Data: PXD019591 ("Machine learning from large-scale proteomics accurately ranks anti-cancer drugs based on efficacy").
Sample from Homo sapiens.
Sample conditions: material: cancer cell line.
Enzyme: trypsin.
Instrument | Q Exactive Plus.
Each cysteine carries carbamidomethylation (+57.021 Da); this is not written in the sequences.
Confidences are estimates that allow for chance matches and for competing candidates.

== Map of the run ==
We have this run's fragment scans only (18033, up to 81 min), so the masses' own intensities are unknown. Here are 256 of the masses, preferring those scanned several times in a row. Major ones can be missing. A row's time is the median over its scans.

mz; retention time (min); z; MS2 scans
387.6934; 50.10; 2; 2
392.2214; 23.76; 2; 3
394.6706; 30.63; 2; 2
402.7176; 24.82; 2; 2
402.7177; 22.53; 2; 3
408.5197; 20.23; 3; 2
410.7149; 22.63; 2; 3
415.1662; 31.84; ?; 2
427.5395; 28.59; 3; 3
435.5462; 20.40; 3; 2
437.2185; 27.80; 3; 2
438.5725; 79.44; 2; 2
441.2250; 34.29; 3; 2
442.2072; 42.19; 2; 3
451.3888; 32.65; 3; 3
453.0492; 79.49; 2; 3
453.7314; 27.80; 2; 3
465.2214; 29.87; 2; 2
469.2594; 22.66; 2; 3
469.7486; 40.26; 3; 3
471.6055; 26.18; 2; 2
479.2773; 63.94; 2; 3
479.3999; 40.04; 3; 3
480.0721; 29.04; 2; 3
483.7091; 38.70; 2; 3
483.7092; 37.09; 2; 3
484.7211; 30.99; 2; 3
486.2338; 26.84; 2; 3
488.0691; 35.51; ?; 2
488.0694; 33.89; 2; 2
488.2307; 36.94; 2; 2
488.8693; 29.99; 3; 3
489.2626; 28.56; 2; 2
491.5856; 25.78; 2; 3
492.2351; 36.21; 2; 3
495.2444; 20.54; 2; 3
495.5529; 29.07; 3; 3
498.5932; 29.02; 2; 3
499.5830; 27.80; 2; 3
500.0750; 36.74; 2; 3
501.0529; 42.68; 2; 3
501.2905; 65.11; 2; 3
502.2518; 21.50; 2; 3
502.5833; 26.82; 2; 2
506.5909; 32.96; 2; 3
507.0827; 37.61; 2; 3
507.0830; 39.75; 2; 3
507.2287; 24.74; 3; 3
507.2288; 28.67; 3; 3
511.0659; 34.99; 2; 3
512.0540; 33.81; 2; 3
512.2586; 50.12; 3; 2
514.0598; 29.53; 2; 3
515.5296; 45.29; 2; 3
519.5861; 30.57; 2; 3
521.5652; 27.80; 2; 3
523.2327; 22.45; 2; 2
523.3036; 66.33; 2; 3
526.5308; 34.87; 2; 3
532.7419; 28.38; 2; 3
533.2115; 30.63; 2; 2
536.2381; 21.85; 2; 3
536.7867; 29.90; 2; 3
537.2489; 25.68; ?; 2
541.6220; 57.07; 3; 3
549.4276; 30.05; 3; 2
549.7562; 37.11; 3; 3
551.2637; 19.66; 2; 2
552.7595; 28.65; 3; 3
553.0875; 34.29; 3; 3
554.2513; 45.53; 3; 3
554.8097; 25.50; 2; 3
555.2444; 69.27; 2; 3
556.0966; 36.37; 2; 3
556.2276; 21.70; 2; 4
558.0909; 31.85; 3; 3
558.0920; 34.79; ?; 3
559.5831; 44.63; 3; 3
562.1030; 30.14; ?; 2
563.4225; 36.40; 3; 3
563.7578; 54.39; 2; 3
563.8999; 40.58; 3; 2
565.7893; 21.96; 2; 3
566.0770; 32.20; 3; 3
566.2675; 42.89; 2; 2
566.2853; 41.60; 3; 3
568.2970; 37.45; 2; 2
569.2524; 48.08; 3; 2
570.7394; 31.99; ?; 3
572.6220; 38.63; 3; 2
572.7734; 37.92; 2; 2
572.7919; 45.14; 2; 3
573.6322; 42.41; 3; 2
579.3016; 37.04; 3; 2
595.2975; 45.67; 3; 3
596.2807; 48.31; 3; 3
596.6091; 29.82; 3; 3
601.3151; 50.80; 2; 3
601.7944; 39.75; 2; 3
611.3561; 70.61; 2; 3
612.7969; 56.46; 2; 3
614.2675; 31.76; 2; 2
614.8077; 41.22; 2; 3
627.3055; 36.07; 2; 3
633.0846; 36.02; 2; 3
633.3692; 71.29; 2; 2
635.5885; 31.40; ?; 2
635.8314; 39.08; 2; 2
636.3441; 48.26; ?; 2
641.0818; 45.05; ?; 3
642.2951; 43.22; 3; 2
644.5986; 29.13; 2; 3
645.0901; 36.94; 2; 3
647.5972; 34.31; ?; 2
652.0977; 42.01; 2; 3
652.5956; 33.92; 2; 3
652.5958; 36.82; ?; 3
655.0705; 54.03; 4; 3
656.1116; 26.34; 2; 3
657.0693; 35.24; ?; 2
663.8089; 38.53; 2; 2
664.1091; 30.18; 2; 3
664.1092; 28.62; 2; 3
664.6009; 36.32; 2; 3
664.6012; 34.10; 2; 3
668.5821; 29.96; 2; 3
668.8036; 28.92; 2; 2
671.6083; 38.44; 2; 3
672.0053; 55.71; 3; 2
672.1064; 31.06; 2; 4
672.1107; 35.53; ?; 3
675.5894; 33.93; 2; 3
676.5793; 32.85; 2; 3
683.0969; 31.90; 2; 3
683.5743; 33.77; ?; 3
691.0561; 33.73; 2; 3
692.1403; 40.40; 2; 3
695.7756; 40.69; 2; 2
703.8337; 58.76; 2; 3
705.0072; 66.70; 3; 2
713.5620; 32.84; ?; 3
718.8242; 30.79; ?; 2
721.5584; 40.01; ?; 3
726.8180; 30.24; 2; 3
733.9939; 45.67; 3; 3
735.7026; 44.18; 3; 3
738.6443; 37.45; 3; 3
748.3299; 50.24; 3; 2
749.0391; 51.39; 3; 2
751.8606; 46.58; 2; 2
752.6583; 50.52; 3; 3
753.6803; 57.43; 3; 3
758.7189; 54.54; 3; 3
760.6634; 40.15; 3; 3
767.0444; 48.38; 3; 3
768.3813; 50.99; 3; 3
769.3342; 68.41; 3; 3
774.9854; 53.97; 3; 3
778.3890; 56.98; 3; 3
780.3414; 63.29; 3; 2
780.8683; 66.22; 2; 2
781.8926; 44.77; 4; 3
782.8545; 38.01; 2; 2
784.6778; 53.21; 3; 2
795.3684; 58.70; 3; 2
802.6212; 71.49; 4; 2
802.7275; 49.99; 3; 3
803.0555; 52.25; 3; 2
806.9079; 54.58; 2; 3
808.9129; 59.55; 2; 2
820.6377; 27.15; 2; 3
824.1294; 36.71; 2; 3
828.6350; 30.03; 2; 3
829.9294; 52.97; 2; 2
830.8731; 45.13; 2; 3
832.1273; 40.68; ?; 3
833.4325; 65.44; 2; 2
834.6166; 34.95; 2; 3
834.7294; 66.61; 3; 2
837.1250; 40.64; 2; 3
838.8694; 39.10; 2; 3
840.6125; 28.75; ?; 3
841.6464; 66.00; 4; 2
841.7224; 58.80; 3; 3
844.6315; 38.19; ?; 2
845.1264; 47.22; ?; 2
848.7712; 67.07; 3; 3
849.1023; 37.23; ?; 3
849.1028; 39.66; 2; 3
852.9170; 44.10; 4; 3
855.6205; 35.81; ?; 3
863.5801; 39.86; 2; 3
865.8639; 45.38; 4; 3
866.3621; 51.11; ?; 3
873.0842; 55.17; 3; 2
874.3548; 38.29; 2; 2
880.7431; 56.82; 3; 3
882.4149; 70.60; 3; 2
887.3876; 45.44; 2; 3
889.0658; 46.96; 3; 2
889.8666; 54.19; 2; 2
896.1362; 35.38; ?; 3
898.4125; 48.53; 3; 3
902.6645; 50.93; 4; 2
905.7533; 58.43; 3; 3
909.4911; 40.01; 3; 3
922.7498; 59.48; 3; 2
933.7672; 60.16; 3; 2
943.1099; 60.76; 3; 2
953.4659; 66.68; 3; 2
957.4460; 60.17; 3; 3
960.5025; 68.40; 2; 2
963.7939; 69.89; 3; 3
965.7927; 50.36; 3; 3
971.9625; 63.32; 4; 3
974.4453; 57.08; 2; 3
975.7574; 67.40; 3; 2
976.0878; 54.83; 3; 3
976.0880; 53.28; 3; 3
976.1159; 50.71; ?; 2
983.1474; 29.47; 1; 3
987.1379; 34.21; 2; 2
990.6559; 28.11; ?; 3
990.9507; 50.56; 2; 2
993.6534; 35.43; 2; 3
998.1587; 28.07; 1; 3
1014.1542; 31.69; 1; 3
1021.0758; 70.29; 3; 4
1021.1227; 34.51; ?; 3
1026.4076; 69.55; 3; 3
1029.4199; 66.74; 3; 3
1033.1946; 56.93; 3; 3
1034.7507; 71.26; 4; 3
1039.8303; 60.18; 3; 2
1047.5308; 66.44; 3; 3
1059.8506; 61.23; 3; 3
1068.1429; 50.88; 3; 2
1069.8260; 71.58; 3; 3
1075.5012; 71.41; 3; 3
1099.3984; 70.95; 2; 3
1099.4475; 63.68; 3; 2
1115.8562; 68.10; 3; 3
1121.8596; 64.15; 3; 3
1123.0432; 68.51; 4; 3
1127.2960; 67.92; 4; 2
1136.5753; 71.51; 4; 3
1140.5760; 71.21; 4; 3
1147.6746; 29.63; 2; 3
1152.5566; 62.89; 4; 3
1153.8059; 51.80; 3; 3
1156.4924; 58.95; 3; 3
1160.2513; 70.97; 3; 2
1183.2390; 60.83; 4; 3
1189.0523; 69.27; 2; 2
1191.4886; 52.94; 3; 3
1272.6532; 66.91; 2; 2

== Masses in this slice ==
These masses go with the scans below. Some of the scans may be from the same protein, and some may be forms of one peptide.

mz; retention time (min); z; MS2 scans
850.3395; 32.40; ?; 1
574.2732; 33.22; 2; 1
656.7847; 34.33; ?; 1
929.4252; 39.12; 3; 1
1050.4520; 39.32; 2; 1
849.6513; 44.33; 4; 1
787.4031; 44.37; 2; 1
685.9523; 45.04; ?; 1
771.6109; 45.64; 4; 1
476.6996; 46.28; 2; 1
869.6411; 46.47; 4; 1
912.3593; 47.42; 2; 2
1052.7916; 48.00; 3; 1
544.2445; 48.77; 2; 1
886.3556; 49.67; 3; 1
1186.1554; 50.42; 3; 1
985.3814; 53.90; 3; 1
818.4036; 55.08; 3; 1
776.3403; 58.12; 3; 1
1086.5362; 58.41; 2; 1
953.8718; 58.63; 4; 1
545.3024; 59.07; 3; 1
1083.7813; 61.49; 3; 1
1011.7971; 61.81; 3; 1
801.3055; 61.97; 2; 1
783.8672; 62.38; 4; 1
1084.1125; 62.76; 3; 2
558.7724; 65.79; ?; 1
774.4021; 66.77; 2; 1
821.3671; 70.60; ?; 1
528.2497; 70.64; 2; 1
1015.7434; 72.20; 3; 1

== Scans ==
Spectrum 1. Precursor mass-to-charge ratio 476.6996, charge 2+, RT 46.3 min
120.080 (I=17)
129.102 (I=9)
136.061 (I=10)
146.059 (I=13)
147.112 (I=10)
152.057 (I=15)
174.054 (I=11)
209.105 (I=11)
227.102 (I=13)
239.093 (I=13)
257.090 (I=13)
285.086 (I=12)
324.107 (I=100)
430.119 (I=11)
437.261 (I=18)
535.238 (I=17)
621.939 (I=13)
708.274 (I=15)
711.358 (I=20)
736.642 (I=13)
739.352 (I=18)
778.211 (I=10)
Peptide: no peptide assigned

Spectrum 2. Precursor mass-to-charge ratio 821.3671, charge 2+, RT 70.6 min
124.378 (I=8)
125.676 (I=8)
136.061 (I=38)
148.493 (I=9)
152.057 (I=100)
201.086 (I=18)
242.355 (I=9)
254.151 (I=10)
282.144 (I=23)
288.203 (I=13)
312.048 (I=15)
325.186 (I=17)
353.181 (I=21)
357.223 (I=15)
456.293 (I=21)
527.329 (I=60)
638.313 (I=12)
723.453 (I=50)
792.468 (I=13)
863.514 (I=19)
Peptide: (pyro)-QGLAETAS(ph)PVAVS(ph)LR
Estimated probability: 0.85
Could also be: (pyro)-QGLAET(ph)ASPVAVS(ph)LR [0.15]
Peak annotations for the first candidate: y2 at 288.20, b3 at 282.14, b4 at 353.18, y3-H3PO4 at 357.22, y4-H3PO4 at 456.29, y5-H3PO4 at 527.33, y7-H3PO4 at 723.45, a3 at 254.15, a4 at 325.19, int AE at 201.09

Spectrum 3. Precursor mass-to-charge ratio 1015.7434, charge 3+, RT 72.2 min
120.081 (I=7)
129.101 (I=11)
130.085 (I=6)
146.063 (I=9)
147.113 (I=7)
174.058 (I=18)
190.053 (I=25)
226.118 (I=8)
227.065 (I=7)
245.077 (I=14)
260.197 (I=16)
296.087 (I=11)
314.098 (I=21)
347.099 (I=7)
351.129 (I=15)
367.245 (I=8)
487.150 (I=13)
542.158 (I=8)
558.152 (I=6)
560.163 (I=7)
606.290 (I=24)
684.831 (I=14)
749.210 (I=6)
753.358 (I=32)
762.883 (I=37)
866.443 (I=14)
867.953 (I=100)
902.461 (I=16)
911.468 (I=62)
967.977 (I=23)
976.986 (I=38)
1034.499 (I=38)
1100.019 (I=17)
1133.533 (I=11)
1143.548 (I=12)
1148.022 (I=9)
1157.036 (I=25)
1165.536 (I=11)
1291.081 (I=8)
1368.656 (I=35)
Peptide: (ac)-MEDS(ph)M(ox)DMDMSPLRPQNYLFGCELK
Estimated probability: 0.95
Could also be: none
Peak annotations: y1 at 147.11, y2 at 260.20, y5 at 606.29, y6 at 753.36, y7 at 866.44, y9 at 1143.55, y11 at 1368.66, y11(2+) at 684.83, y12(2+) at 762.88, y14(2+) at 867.95, y15(2+) at 911.47, y16(2+) at 976.99, y17(2+) at 1034.50, y18(2+) at 1100.02, b1 at 174.06, y1-H2O at 129.10, y1-NH3 at 130.09, y15-H2O(2+) at 902.46, y16-H2O(2+) at 967.98, b4-H3PO4 at 487.15, b6-H3PO4 at 749.21, a1 at 146.06, int PQ at 226.12, int ED-H2O at 227.07, int ED at 245.08, int GCE at 347.10, int PLR at 367.25, Imm-F at 120.08

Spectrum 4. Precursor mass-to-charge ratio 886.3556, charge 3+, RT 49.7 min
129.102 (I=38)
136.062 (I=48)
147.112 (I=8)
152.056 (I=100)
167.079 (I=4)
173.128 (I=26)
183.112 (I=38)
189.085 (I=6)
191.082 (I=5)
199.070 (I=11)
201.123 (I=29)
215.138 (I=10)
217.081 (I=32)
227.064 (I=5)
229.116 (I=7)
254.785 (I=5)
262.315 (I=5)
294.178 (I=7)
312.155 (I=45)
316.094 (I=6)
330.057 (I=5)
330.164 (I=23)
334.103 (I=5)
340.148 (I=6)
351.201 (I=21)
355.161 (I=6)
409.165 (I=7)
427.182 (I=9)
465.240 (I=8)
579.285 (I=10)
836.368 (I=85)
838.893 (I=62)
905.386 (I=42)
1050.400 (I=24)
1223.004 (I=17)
Peptide: ISELDSMMSESDNSKS(ph)PCNNGFK
Estimated probability: 0.85
Could also be: none
Peak annotations: y1 at 147.11, y2 at 294.18, y3 at 351.20, y4 at 465.24, y5 at 579.29, y7 at 836.37, y18(2+) at 1050.40, b2 at 201.12, b3 at 330.16, y1-H2O at 129.10, y8-H3PO4 at 905.39, b2-H2O at 183.11, b3-H2O at 312.16, a2 at 173.13, int SE-CO at 189.09, int SE-H2O at 199.07, int SE at 217.08, int LD at 229.12, int DSM-H2O at 316.09, int DSM at 334.10

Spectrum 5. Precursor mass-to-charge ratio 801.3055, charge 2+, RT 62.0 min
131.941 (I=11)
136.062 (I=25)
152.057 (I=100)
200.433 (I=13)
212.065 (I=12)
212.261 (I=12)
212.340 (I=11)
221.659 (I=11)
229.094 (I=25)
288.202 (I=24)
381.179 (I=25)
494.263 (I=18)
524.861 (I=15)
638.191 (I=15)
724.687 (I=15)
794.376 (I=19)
Peptide: NNMT(ph)ASM(ox)FDLSM(ox)K
Estimated probability: 0.40
Could also be: NNM(ox)TAS(ph)MFDLSM(ox)K [0.30]; NNM(ox)T(ph)ASMFDLSM(ox)K [0.15]
Peak annotations for the first candidate: y3 at 381.18, y4 at 494.26, b2 at 229.09, b2-NH3 at 212.07

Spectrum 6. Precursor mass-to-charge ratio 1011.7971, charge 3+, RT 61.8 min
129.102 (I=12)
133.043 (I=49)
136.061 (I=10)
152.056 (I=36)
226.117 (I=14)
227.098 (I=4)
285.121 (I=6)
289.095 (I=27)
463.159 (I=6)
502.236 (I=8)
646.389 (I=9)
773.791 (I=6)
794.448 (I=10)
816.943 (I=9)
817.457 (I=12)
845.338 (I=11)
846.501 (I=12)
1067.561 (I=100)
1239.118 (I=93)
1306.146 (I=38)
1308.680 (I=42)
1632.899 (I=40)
Peptide: GACST(ph)PDMPQFEPVKTETMTVSSLAIR
Estimated probability: 0.75
Could also be: GACS(ph)TPDMPQFEPVKTETMTVSSLAIR [0.15]
Peak annotations for the first candidate: y6 at 646.39, y8 at 846.50, y12 at 1308.68, y15 at 1632.90, y15(2+) at 816.94, y19(2+) at 1067.56, y22(2+) at 1239.12, b3 at 289.10, int PQ at 226.12, Imm-C(cam) at 133.04

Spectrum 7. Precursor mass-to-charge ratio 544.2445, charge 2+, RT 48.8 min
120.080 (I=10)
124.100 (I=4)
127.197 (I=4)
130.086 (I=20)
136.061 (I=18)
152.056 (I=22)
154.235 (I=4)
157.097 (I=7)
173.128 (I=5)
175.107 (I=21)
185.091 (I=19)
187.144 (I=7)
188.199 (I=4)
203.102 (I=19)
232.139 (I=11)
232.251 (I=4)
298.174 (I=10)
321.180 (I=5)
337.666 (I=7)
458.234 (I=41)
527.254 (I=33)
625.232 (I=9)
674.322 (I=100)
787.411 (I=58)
Peptide: TTIFS(ph)PEGR
Estimated probability: 0.99
Could also be: none
Peak annotations: y2 at 232.14, y4 at 458.23, y5 at 625.23, b2 at 203.10, y5-H3PO4 at 527.25, y6-H3PO4 at 674.32, y6-H3PO4(2+) at 337.67, y7-H3PO4 at 787.41, b2-H2O at 185.09, b3-H2O at 298.17, a2 at 175.11, Imm-F at 120.08

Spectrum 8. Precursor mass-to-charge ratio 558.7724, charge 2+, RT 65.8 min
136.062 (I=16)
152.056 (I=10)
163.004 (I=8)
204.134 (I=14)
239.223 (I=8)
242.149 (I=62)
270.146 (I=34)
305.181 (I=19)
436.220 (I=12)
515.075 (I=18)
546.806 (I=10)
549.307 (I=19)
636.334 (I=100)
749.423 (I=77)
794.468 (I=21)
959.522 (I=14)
Peptide: SS(ph)LLSLMTGK
Estimated probability: 0.50
Could also be: S(ph)SLLSLMTGK [0.45]
Peak annotations for the first candidate: y2 at 204.13, y3 at 305.18, y4 at 436.22, y5 at 549.31, y6 at 636.33, y7 at 749.42, b3-H3PO4 at 270.15

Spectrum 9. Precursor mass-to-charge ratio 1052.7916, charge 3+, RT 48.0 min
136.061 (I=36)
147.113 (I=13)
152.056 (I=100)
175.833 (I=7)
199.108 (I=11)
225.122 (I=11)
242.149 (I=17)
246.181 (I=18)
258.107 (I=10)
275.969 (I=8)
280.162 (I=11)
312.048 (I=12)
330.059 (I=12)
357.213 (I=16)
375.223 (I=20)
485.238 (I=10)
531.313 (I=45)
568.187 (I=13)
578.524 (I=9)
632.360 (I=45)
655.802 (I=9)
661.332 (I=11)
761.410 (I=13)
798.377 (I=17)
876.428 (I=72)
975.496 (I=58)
Peptide: IQENTQT(ph)PTVQEESEEEEVDETGVEVK
Estimated probability: 0.55
Could also be: IQENTQTPTVQEES(ph)EEEEVDETGVEVK [0.15]; IQENT(ph)QTPTVQEESEEEEVDETGVEVK [0.10]; IQENTQTPT(ph)VQEESEEEEVDETGVEVK [0.10]
Peak annotations for the first candidate: y1 at 147.11, y2 at 246.18, y3 at 375.22, y5 at 531.31, y6 at 632.36, y7 at 761.41, y8 at 876.43, y9 at 975.50, b2 at 242.15, b4 at 485.24, y3-H2O at 357.21, b2-NH3 at 225.12, int PT at 199.11, int QE at 258.11

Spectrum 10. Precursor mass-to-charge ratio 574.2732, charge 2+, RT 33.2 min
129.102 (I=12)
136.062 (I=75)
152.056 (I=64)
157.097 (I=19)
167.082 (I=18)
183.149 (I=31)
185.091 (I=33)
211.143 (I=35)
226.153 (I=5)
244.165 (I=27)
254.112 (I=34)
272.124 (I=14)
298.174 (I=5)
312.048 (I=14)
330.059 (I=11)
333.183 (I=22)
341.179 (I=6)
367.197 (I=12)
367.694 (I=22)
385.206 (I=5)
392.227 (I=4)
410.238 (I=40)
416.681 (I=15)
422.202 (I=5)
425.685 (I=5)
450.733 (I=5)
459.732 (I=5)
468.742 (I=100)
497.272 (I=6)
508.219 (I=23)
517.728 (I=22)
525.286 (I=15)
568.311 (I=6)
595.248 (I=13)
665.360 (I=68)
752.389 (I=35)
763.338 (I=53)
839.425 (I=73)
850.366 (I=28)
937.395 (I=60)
Peptide: LPSSPASPS(ph)PK
Estimated probability: 0.98
Could also be: none
Peak annotations: y2 at 244.17, y4 at 508.22, y5 at 595.25, y7 at 763.34, y8 at 850.37, y8(2+) at 425.69, y9 at 937.40, y10(2+) at 517.73, b2 at 211.14, b3 at 298.17, b4 at 385.21, y1-H2O at 129.10, y2-H2O at 226.15, y4-H3PO4 at 410.24, y5-H3PO4 at 497.27, y6-H3PO4 at 568.31, y7-H3PO4 at 665.36, y7-H3PO4(2+) at 333.18, y8-H3PO4 at 752.39, y8-H2O(2+) at 416.68, y9-H3PO4 at 839.43, y10-H3PO4(2+) at 468.74, b4-H2O at 367.20, a2 at 183.15, precursor-H3PO4(2+) at 525.29, int PS-CO at 157.10, int PS-H2O at 167.08, int PS at 185.09, int PSS-H2O at 254.11, int PSS at 272.12

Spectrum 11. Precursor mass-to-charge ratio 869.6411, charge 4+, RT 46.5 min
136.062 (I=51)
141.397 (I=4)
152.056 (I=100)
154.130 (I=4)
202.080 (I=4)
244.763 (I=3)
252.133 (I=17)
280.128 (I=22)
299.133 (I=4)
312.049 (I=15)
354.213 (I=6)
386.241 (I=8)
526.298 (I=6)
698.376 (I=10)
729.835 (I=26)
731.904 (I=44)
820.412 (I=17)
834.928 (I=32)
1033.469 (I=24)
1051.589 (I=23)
Peptide: no reliable match

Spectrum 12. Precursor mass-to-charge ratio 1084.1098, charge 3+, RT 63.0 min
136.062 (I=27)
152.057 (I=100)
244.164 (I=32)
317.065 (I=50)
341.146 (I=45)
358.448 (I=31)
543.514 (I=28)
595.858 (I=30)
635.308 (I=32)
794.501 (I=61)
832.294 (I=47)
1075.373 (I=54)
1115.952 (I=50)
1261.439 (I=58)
Peptide: ELSLDEAFPDQQN(deam)GSATNAWDQS(ph)SCSSPK
Estimated probability: 0.40
Could also be: ELSLDEAFPDQQNGSATN(deam)AWDQS(ph)SCSSPK [0.05]; ELSLDEAFPDQQNGSATNAWDQSSCSS(ph)PK with an M+1 precursor [0.05]
Peak annotations for the first candidate: y2 at 244.16, y7 at 832.29, y9 at 1075.37, y10 at 1261.44, int PDQ at 341.15

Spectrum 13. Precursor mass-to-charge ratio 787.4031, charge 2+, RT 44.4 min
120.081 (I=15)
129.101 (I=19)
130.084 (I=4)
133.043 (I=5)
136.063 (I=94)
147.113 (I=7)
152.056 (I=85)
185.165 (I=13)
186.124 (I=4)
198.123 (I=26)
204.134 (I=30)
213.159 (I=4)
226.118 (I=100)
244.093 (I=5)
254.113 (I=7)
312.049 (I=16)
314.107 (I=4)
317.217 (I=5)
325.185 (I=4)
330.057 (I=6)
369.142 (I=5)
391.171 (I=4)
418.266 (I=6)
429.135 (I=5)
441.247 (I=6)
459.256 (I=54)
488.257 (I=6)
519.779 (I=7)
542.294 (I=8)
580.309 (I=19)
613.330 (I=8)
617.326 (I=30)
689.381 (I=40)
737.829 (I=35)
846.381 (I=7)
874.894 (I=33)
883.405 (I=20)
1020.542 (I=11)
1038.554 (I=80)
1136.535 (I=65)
Peptide: VLPQPTNLAT(ph)PNTK
Estimated probability: 0.85
Could also be: none
Peak annotations: y1 at 147.11, y4 at 459.26, y10 at 1136.54, b2 at 213.16, y1-H2O at 129.10, y1-NH3 at 130.08, y4-H2O at 441.25, y5-H3PO4 at 542.29, y6-H3PO4 at 613.33, y10-H3PO4 at 1038.55, y10-H3PO4(2+) at 519.78, a2 at 185.17

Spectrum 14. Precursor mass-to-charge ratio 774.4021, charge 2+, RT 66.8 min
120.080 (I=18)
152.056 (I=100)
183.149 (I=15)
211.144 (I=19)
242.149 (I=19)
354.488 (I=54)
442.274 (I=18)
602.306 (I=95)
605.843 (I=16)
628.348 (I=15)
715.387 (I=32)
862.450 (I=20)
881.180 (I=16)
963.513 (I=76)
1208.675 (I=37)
Peptide: LQLS(ph)PLTLCPLGR
Estimated probability: 0.90
Could also be: none
Peak annotations: y4 at 442.27, y5 at 602.31, y6 at 715.39, b2 at 242.15, y11-H3PO4 at 1208.68

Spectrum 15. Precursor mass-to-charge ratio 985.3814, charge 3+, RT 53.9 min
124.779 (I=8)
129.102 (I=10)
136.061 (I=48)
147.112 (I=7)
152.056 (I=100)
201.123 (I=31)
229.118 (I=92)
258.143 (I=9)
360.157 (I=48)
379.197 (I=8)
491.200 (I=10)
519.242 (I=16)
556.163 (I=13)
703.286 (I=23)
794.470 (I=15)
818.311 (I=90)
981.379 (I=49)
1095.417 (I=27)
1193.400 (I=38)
Peptide: VEMMSEAALNGNGDDLNNYDS(ph)DDQEK
Estimated probability: 0.90
Could also be: none
Peak annotations: y1 at 147.11, y4 at 519.24, y9 at 1193.40, b2 at 229.12, b3 at 360.16, b4 at 491.20, y1-H2O at 129.10, y2-H2O at 258.14, y6-H3PO4 at 703.29, y7-H3PO4 at 818.31, y8-H3PO4 at 981.38, y9-H3PO4 at 1095.42, a2 at 201.12

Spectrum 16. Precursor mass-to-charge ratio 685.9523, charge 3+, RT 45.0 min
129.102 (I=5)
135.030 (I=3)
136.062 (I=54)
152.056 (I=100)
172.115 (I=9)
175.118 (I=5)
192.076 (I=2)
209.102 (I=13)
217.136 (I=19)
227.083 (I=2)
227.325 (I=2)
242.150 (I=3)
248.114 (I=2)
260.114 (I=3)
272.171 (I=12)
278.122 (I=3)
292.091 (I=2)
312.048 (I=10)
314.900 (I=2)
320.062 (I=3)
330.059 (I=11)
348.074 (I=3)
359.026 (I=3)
Peptide: not identified

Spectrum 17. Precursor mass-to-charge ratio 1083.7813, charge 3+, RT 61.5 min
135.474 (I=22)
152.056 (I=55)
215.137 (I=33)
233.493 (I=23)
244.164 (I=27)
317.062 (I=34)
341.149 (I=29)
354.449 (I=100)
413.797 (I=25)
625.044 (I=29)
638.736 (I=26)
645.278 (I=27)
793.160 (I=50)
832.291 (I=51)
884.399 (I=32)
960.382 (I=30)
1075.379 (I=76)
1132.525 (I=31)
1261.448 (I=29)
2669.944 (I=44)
Peptide: ELSLDEAFPDQQNGSATNAWDQSSCSS(ph)PK
Estimated probability: 0.45
Could also be: ELSLDEAFPDQQNGSATNAWDQSSCS(ph)SPK [0.10]
Peak annotations for the first candidate: y2 at 244.16, y7 at 832.29, y9 at 1075.38, y10 at 1261.45, a2 at 215.14, int PDQ at 341.15

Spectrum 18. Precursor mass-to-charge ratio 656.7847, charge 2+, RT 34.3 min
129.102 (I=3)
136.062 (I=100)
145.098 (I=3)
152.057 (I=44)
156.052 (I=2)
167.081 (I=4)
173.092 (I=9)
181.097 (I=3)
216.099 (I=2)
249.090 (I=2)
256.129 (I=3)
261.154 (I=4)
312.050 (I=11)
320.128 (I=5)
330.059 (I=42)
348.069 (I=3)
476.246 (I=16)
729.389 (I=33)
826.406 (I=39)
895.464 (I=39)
Peptide: TAM(ox)PS(ph)PGVSQNK
Estimated probability: 0.90
Could also be: none
Peak annotations: y2 at 261.15, y4 at 476.25, y7 at 729.39, b2 at 173.09, b3 at 320.13, y1-H2O at 129.10, y9-H3PO4 at 895.46, b3-CH4SO at 256.13, a2 at 145.10

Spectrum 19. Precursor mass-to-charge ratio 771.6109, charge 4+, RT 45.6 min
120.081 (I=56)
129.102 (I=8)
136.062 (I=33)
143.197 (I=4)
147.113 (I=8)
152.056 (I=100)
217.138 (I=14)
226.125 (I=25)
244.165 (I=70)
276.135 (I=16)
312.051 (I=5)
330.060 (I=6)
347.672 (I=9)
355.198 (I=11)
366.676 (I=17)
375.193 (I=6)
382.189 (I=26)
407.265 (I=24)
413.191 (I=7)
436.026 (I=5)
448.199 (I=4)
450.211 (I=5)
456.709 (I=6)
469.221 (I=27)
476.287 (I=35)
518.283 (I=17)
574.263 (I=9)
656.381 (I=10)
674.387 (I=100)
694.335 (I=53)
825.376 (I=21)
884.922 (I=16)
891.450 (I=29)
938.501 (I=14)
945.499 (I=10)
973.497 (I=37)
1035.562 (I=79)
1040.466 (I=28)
Peptide: MIHSPQMSQFQSLTHQS(ph)PPQQNVQPK
Estimated probability: 0.70
Could also be: MIHSPQMSQFQS(ph)LTHQSPPQQNVQPK [0.10]; MIHSPQMSQFQSLT(ph)HQSPPQQNVQPK [0.10]
Peak annotations for the first candidate: y1 at 147.11, y2 at 244.17, y8 at 938.50, y9 at 1035.56, y9(2+) at 518.28, y15(2+) at 884.92, b3 at 382.19, b4 at 469.22, b6 at 694.34, b6(2+) at 347.67, b7 at 825.38, b7(2+) at 413.19, b8(2+) at 456.71, b9 at 1040.47, y1-H2O at 129.10, y3-NH3 at 355.20, y17-H3PO4(2+) at 973.50, b8-NH3(2+) at 448.20, a2 at 217.14, int QF at 276.14, int HSPQ at 450.21, Imm-F at 120.08

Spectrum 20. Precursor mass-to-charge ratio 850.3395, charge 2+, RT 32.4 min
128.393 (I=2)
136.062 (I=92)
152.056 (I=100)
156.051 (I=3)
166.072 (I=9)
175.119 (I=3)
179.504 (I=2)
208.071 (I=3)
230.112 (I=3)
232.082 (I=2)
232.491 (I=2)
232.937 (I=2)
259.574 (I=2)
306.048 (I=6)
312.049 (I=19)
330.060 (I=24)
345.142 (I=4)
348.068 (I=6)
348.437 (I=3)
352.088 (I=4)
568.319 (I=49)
Peptide: TQDPSS(ph)PGTT(ph)PPQAR
Estimated probability: 0.40
Could also be: TQDPS(ph)S(ph)PGTTPPQAR [0.20]; TQDPS(ph)SPGTT(ph)PPQAR [0.10]; TQDPSS(ph)PGT(ph)TPPQAR [0.10]
Peak annotations for the first candidate: y1 at 175.12, y5 at 568.32, b2 at 230.11, b3 at 345.14

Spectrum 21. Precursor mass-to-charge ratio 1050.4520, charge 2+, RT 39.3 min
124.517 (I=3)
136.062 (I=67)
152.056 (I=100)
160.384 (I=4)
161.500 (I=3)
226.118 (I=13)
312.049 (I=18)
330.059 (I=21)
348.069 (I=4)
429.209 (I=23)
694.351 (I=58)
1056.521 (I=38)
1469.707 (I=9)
Peptide: YAQTS(ph)PQGMPQHPPAPQGQ
Estimated probability: 0.50
Could also be: YAQT(ph)SPQGMPQHPPAPQGQ [0.10]
Peak annotations for the first candidate: y4 at 429.21, y7 at 694.35, y10 at 1056.52, y14 at 1469.71

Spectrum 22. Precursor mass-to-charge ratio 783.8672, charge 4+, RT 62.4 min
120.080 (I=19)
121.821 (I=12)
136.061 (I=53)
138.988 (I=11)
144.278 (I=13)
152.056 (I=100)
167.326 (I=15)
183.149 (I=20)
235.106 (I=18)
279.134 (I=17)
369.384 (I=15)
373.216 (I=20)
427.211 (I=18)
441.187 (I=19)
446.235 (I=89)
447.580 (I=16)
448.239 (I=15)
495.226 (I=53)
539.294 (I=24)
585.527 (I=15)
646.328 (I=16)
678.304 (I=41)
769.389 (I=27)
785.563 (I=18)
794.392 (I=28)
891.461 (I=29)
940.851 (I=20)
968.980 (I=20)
Peptide: TPLDLFAHFGPEPGDHSDPLPPSAPS(ph)PTR
Estimated probability: 0.55
Could also be: none
Peak annotations: y3 at 373.22, y9(2+) at 495.23, b4 at 427.21, b8(2+) at 448.24, y5-H3PO4 at 539.29, y9-H3PO4 at 891.46, y9-H3PO4(2+) at 446.24, Imm-F at 120.08

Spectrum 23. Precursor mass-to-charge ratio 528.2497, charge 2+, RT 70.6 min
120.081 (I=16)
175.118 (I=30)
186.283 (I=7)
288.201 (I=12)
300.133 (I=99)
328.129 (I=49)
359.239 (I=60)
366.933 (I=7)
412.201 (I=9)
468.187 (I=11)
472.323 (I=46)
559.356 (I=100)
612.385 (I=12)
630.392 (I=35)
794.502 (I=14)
Peptide: (pyro)-QS(ph)FASLALR
Estimated probability: 0.99
Could also be: none
Peak annotations: y1 at 175.12, y2 at 288.20, y3 at 359.24, y4 at 472.32, y5 at 559.36, y6 at 630.39, y6-H2O at 612.39, b3-H3PO4 at 328.13, Imm-F at 120.08

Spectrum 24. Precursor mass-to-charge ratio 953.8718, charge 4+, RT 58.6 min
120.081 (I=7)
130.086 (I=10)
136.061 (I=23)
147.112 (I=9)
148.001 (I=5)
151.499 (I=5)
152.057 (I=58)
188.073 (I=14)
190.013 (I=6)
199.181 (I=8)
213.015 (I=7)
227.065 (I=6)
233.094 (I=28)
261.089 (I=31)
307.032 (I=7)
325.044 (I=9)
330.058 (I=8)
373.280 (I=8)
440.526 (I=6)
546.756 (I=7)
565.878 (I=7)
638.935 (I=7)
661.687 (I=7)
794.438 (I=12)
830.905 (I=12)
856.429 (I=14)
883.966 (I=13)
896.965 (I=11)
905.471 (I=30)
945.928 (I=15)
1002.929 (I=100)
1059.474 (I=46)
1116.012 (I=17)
Peptide: no reliable match

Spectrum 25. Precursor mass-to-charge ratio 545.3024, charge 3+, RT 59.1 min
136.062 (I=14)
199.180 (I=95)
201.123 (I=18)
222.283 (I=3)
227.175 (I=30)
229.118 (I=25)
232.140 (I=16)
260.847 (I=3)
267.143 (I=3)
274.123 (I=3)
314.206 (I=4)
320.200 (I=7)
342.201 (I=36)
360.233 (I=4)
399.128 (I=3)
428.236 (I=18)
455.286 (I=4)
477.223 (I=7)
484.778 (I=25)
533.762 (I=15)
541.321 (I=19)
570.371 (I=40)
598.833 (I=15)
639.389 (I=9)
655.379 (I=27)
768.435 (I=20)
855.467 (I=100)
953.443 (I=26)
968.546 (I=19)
Peptide: IILDLISES(ph)PIKGR
Estimated probability: 0.99
Could also be: none
Peak annotations: y2 at 232.14, y3 at 360.23, y5 at 570.37, y8 at 953.44, y8(2+) at 477.22, y9(2+) at 533.76, b2 at 227.18, b4 at 455.29, y6-H3PO4 at 639.39, y6-H3PO4(2+) at 320.20, y7-H3PO4 at 768.44, y8-H3PO4 at 855.47, y8-H3PO4(2+) at 428.24, y9-H3PO4 at 968.55, y9-H3PO4(2+) at 484.78, y10-H3PO4(2+) at 541.32, y11-H3PO4(2+) at 598.83, y12-H3PO4(2+) at 655.38, a2 at 199.18, int IS at 201.12, int LD at 229.12, int LIS at 314.21, int ILD at 342.20

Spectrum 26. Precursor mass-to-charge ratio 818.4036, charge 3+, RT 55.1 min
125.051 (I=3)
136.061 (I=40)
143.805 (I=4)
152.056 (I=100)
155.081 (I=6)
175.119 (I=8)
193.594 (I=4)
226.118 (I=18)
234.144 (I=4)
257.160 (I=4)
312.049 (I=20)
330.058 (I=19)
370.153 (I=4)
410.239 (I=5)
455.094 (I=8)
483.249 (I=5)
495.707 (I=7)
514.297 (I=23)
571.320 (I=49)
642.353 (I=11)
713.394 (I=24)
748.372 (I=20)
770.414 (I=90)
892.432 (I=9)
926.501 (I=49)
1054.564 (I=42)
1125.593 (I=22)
Peptide: HS(ph)YPPALGSPGALAGAGVGAAGPLER
Estimated probability: 0.65
Could also be: HSYPPALGS(ph)PGALAGAGVGAAGPLER [0.25]
Peak annotations for the first candidate: y1 at 175.12, y4 at 514.30, y5 at 571.32, y6 at 642.35, y7 at 713.39, y8 at 770.41, y10 at 926.50, y12 at 1054.56, y13 at 1125.59, b9(2+) at 495.71, b3-H3PO4 at 370.15, b7-H3PO4 at 748.37, b9-H3PO4 at 892.43, int PG at 155.08, int PGA at 226.12, int PGALA at 410.24

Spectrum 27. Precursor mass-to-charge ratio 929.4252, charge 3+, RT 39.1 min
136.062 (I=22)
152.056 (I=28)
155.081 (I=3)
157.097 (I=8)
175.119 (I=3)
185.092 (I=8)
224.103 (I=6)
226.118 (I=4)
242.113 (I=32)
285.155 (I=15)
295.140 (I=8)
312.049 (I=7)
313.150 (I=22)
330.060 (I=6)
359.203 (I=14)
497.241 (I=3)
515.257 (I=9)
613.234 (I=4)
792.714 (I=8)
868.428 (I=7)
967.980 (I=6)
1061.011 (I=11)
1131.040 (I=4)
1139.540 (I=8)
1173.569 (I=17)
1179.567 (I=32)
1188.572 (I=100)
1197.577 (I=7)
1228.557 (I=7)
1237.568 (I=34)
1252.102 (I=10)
Peptide: SPGAPSAGEAEARPSPSTTPLPDSS(ph)PSR
Estimated probability: 0.75
Could also be: SPGAPSAGEAEARPSPSTTPLPDS(ph)SPSR [0.10]
Peak annotations for the first candidate: y1 at 175.12, y3 at 359.20, y5 at 613.23, b2 at 185.09, b3 at 242.11, b4 at 313.15, b6 at 497.24, b24(2+) at 1131.04, y5-H3PO4 at 515.26, y19-H3PO4(2+) at 967.98, y21-H3PO4(2+) at 1061.01, y24-H3PO4(2+) at 1188.57, y24-H2O(2+) at 1228.56, b3-H2O at 224.10, b4-H2O at 295.14, a2 at 157.10, a4 at 285.16, int PG at 155.08, int PGA at 226.12

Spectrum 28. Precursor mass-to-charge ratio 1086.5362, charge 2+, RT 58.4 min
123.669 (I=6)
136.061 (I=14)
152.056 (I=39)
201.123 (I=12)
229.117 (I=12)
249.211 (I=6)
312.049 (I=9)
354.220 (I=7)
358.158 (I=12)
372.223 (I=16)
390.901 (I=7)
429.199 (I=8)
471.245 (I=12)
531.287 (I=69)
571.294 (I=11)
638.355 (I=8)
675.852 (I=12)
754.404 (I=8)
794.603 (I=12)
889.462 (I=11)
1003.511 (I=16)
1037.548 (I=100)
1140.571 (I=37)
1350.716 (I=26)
Peptide: DLELALS(ph)PIHNSSALPTTGR
Estimated probability: 0.90
Could also be: none
Peak annotations: y5 at 531.29, y9 at 889.46, y10 at 1003.51, y11 at 1140.57, y13 at 1350.72, y13(2+) at 675.85, b2 at 229.12, b3 at 358.16, b4 at 471.25, a2 at 201.12, precursor-H3PO4(2+) at 1037.55

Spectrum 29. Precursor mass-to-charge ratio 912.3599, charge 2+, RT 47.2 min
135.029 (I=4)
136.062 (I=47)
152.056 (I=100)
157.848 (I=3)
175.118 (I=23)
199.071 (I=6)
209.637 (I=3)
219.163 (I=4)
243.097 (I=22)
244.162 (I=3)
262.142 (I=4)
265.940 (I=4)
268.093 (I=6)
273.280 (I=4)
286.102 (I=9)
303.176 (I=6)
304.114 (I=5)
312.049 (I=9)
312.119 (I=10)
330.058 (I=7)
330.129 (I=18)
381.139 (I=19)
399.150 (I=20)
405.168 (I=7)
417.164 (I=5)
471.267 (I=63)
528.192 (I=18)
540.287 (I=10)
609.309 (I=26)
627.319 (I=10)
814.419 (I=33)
Peptide: (ac)-AESSESFTM(ox)ASS(ph)PAQR
Estimated probability: 0.95
Could also be: none
Peak annotations: y1 at 175.12, y2 at 303.18, y4 at 471.27, b2 at 243.10, b3 at 330.13, b4 at 417.16, y5-H3PO4 at 540.29, y6-H3PO4 at 627.32, b3-H2O at 312.12, b4-H2O at 399.15, b5-H2O at 528.19, int ESS-H2O at 286.10, int ESS at 304.11

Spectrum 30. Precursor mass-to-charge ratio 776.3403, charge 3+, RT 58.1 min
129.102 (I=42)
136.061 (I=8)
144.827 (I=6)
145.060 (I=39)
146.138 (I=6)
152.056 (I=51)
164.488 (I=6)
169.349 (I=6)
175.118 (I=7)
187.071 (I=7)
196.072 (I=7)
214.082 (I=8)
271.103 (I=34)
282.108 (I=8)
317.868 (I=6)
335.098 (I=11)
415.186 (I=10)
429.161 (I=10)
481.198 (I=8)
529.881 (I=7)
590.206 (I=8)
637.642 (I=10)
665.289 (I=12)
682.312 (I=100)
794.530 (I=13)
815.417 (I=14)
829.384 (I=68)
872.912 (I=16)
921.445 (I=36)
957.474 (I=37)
Peptide: SGSSS(ph)PDSEITELKFPSINHD
Estimated probability: 0.50
Could also be: SGS(ph)SSPDSEITELKFPSINHD [0.25]; SGSS(ph)SPDSEITELKFPSINHD [0.10]
Peak annotations for the first candidate: y2 at 271.10, y6 at 682.31, y7 at 829.38, y8 at 957.47, y14(2+) at 815.42, y15(2+) at 872.91, y16(2+) at 921.45, b2 at 145.06, y4-NH3 at 481.20, y6-NH3 at 665.29, b3-H2O at 214.08, int PDSE at 429.16

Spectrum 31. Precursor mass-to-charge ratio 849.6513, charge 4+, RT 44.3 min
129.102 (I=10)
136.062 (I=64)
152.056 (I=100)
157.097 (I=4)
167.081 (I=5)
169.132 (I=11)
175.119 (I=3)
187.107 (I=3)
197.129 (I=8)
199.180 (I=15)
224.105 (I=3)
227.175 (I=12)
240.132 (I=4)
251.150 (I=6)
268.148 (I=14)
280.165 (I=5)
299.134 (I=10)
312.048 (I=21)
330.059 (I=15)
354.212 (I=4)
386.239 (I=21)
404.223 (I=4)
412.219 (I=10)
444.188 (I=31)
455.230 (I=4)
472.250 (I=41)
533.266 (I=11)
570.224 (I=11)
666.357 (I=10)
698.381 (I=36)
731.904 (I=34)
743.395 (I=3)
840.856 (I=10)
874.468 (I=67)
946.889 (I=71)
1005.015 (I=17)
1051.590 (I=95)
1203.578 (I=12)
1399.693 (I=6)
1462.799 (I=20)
Peptide: ATS(ph)PLCTSTASMVSSSPSTPSNIPQKPSQPAAK
Estimated probability: 0.30
Could also be: ATSPLCTSTAS(ph)MVSSSPSTPSNIPQKPSQPAAK [0.10]; ATSPLCTS(ph)TASMVSSSPSTPSNIPQKPSQPAAK [0.05]
Peak annotations for the first candidate: y4 at 386.24, y7 at 698.38, y10 at 1051.59, y14 at 1462.80, y14(2+) at 731.90, y17(2+) at 874.47, y20(2+) at 1005.02, y1-H2O at 129.10, int PAA at 240.13, int PSN at 299.13, int PQK at 354.21, int PSNI at 412.22, int PQKPSQ at 666.36

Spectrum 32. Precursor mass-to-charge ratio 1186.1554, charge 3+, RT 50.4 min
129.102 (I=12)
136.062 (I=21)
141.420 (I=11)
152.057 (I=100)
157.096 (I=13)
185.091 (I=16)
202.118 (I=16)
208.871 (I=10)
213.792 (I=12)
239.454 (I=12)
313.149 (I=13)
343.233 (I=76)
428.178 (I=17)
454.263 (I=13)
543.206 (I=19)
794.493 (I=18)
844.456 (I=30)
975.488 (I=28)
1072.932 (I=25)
Peptide: GAPSQDDESGGIEDSPDRGACST(ph)PDMPQFEPVK
Estimated probability: 0.25
Could also be: GAPSQDDESGGIEDS(ph)PDRGACSTPDMPQFEPVK [0.15]; GAPSQDDESGGIEDSPDRGACS(ph)TPDMPQFEPVK [0.10]
Peak annotations for the first candidate: y3 at 343.23, y7 at 844.46, y8 at 975.49, b4 at 313.15, y1-H2O at 129.10, y4-H2O at 454.26, int PSQD at 428.18, int PSQDD at 543.21

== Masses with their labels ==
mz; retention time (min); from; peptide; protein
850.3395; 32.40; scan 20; TQDPSS(ph)PGTT(ph)PPQAR (site uncertain); CHAF1B
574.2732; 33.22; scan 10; LPSSPASPS(ph)PK; EPB41L1
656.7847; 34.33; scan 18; TAM(ox)PS(ph)PGVSQNK; BCL9L
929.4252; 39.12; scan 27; SPGAPSAGEAEARPSPSTTPLPDSS(ph)PSR (site uncertain); NHSL1
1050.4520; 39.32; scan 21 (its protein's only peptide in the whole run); YAQTS(ph)PQGMPQHPPAPQGQ (only a guess); FUBP1, if the peptide is right (rests on one peptide)
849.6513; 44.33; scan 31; ATS(ph)PLCTSTASMVSSSPSTPSNIPQKPSQPAAK (only a guess); CLIP1, if the peptide is right
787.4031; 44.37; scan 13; VLPQPTNLAT(ph)PNTK; PMS2
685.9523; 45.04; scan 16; unassigned; -
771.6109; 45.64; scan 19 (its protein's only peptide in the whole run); MIHSPQMSQFQSLTHQS(ph)PPQQNVQPK (site uncertain); BRD4 (rests on one peptide)
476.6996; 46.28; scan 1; unassigned; -
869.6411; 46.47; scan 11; unassigned; -
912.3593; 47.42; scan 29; (ac)-AESSESFTM(ox)ASS(ph)PAQR; MCM2
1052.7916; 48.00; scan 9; IQENTQT(ph)PTVQEESEEEEVDETGVEVK (site uncertain); NACA (or a close relative)
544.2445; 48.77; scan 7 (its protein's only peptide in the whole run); TTIFS(ph)PEGR; PSMA4 (rests on one peptide)
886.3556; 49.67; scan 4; ISELDSMMSESDNSKS(ph)PCNNGFK; OBI1
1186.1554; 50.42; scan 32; GAPSQDDESGGIEDSPDRGACST(ph)PDMPQFEPVK (only a guess); EPB41L1, if the peptide is right
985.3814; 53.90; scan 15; VEMMSEAALNGNGDDLNNYDS(ph)DDQEK; CLIP1
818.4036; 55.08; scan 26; HS(ph)YPPALGSPGALAGAGVGAAGPLER (site uncertain); AJUBA
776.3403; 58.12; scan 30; SGSSS(ph)PDSEITELKFPSINHD (site uncertain); CTPS1
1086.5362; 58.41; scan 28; DLELALS(ph)PIHNSSALPTTGR; MASTL
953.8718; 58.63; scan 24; unassigned; -
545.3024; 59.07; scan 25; IILDLISES(ph)PIKGR; HNRNPK
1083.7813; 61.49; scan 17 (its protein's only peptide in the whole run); ELSLDEAFPDQQNGSATNAWDQSSCSS(ph)PK (only a guess); SENP5, if the peptide is right (rests on one peptide)
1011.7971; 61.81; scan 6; GACST(ph)PDMPQFEPVKTETMTVSSLAIR (site uncertain); EPB41L1
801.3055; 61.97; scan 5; NNMT(ph)ASM(ox)FDLSM(ox)K (site uncertain); RAB11FIP1 (or a close relative)
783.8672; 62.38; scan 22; TPLDLFAHFGPEPGDHSDPLPPSAPS(ph)PTR (uncertain); ZNF687, if the peptide is right
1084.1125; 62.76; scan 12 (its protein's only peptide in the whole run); ELSLDEAFPDQQN(deam)GSATNAWDQS(ph)SCSSPK (only a guess); SENP5, if the peptide is right (rests on one peptide)
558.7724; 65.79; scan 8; SS(ph)LLSLMTGK (site uncertain); RAB11FIP1
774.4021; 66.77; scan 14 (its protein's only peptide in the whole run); LQLS(ph)PLTLCPLGR; HIVEP3 (rests on one peptide)
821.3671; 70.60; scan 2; (pyro)-QGLAETAS(ph)PVAVS(ph)LR (site uncertain); PCM1
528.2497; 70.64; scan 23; (pyro)-QS(ph)FASLALR; ANK3
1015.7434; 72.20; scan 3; (ac)-MEDS(ph)M(ox)DMDMSPLRPQNYLFGCELK; NPM1

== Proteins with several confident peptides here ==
- Scans 5 and 8: 2 peptides of Rab11 family-interacting protein 1 (RAB11FIP1, Q6WKZ4). These scans cover residues 151-163 and 434-443 of its 1283 residues. 1 of the peptides could also come from a close relative.
- Scans 6 and 10: 2 peptides of Band 4.1-like protein 1 (EPB41L1, Q9H4G0). These scans cover residues 538-548 and 682-708 of its 881 residues. Scan 32 may belong here too.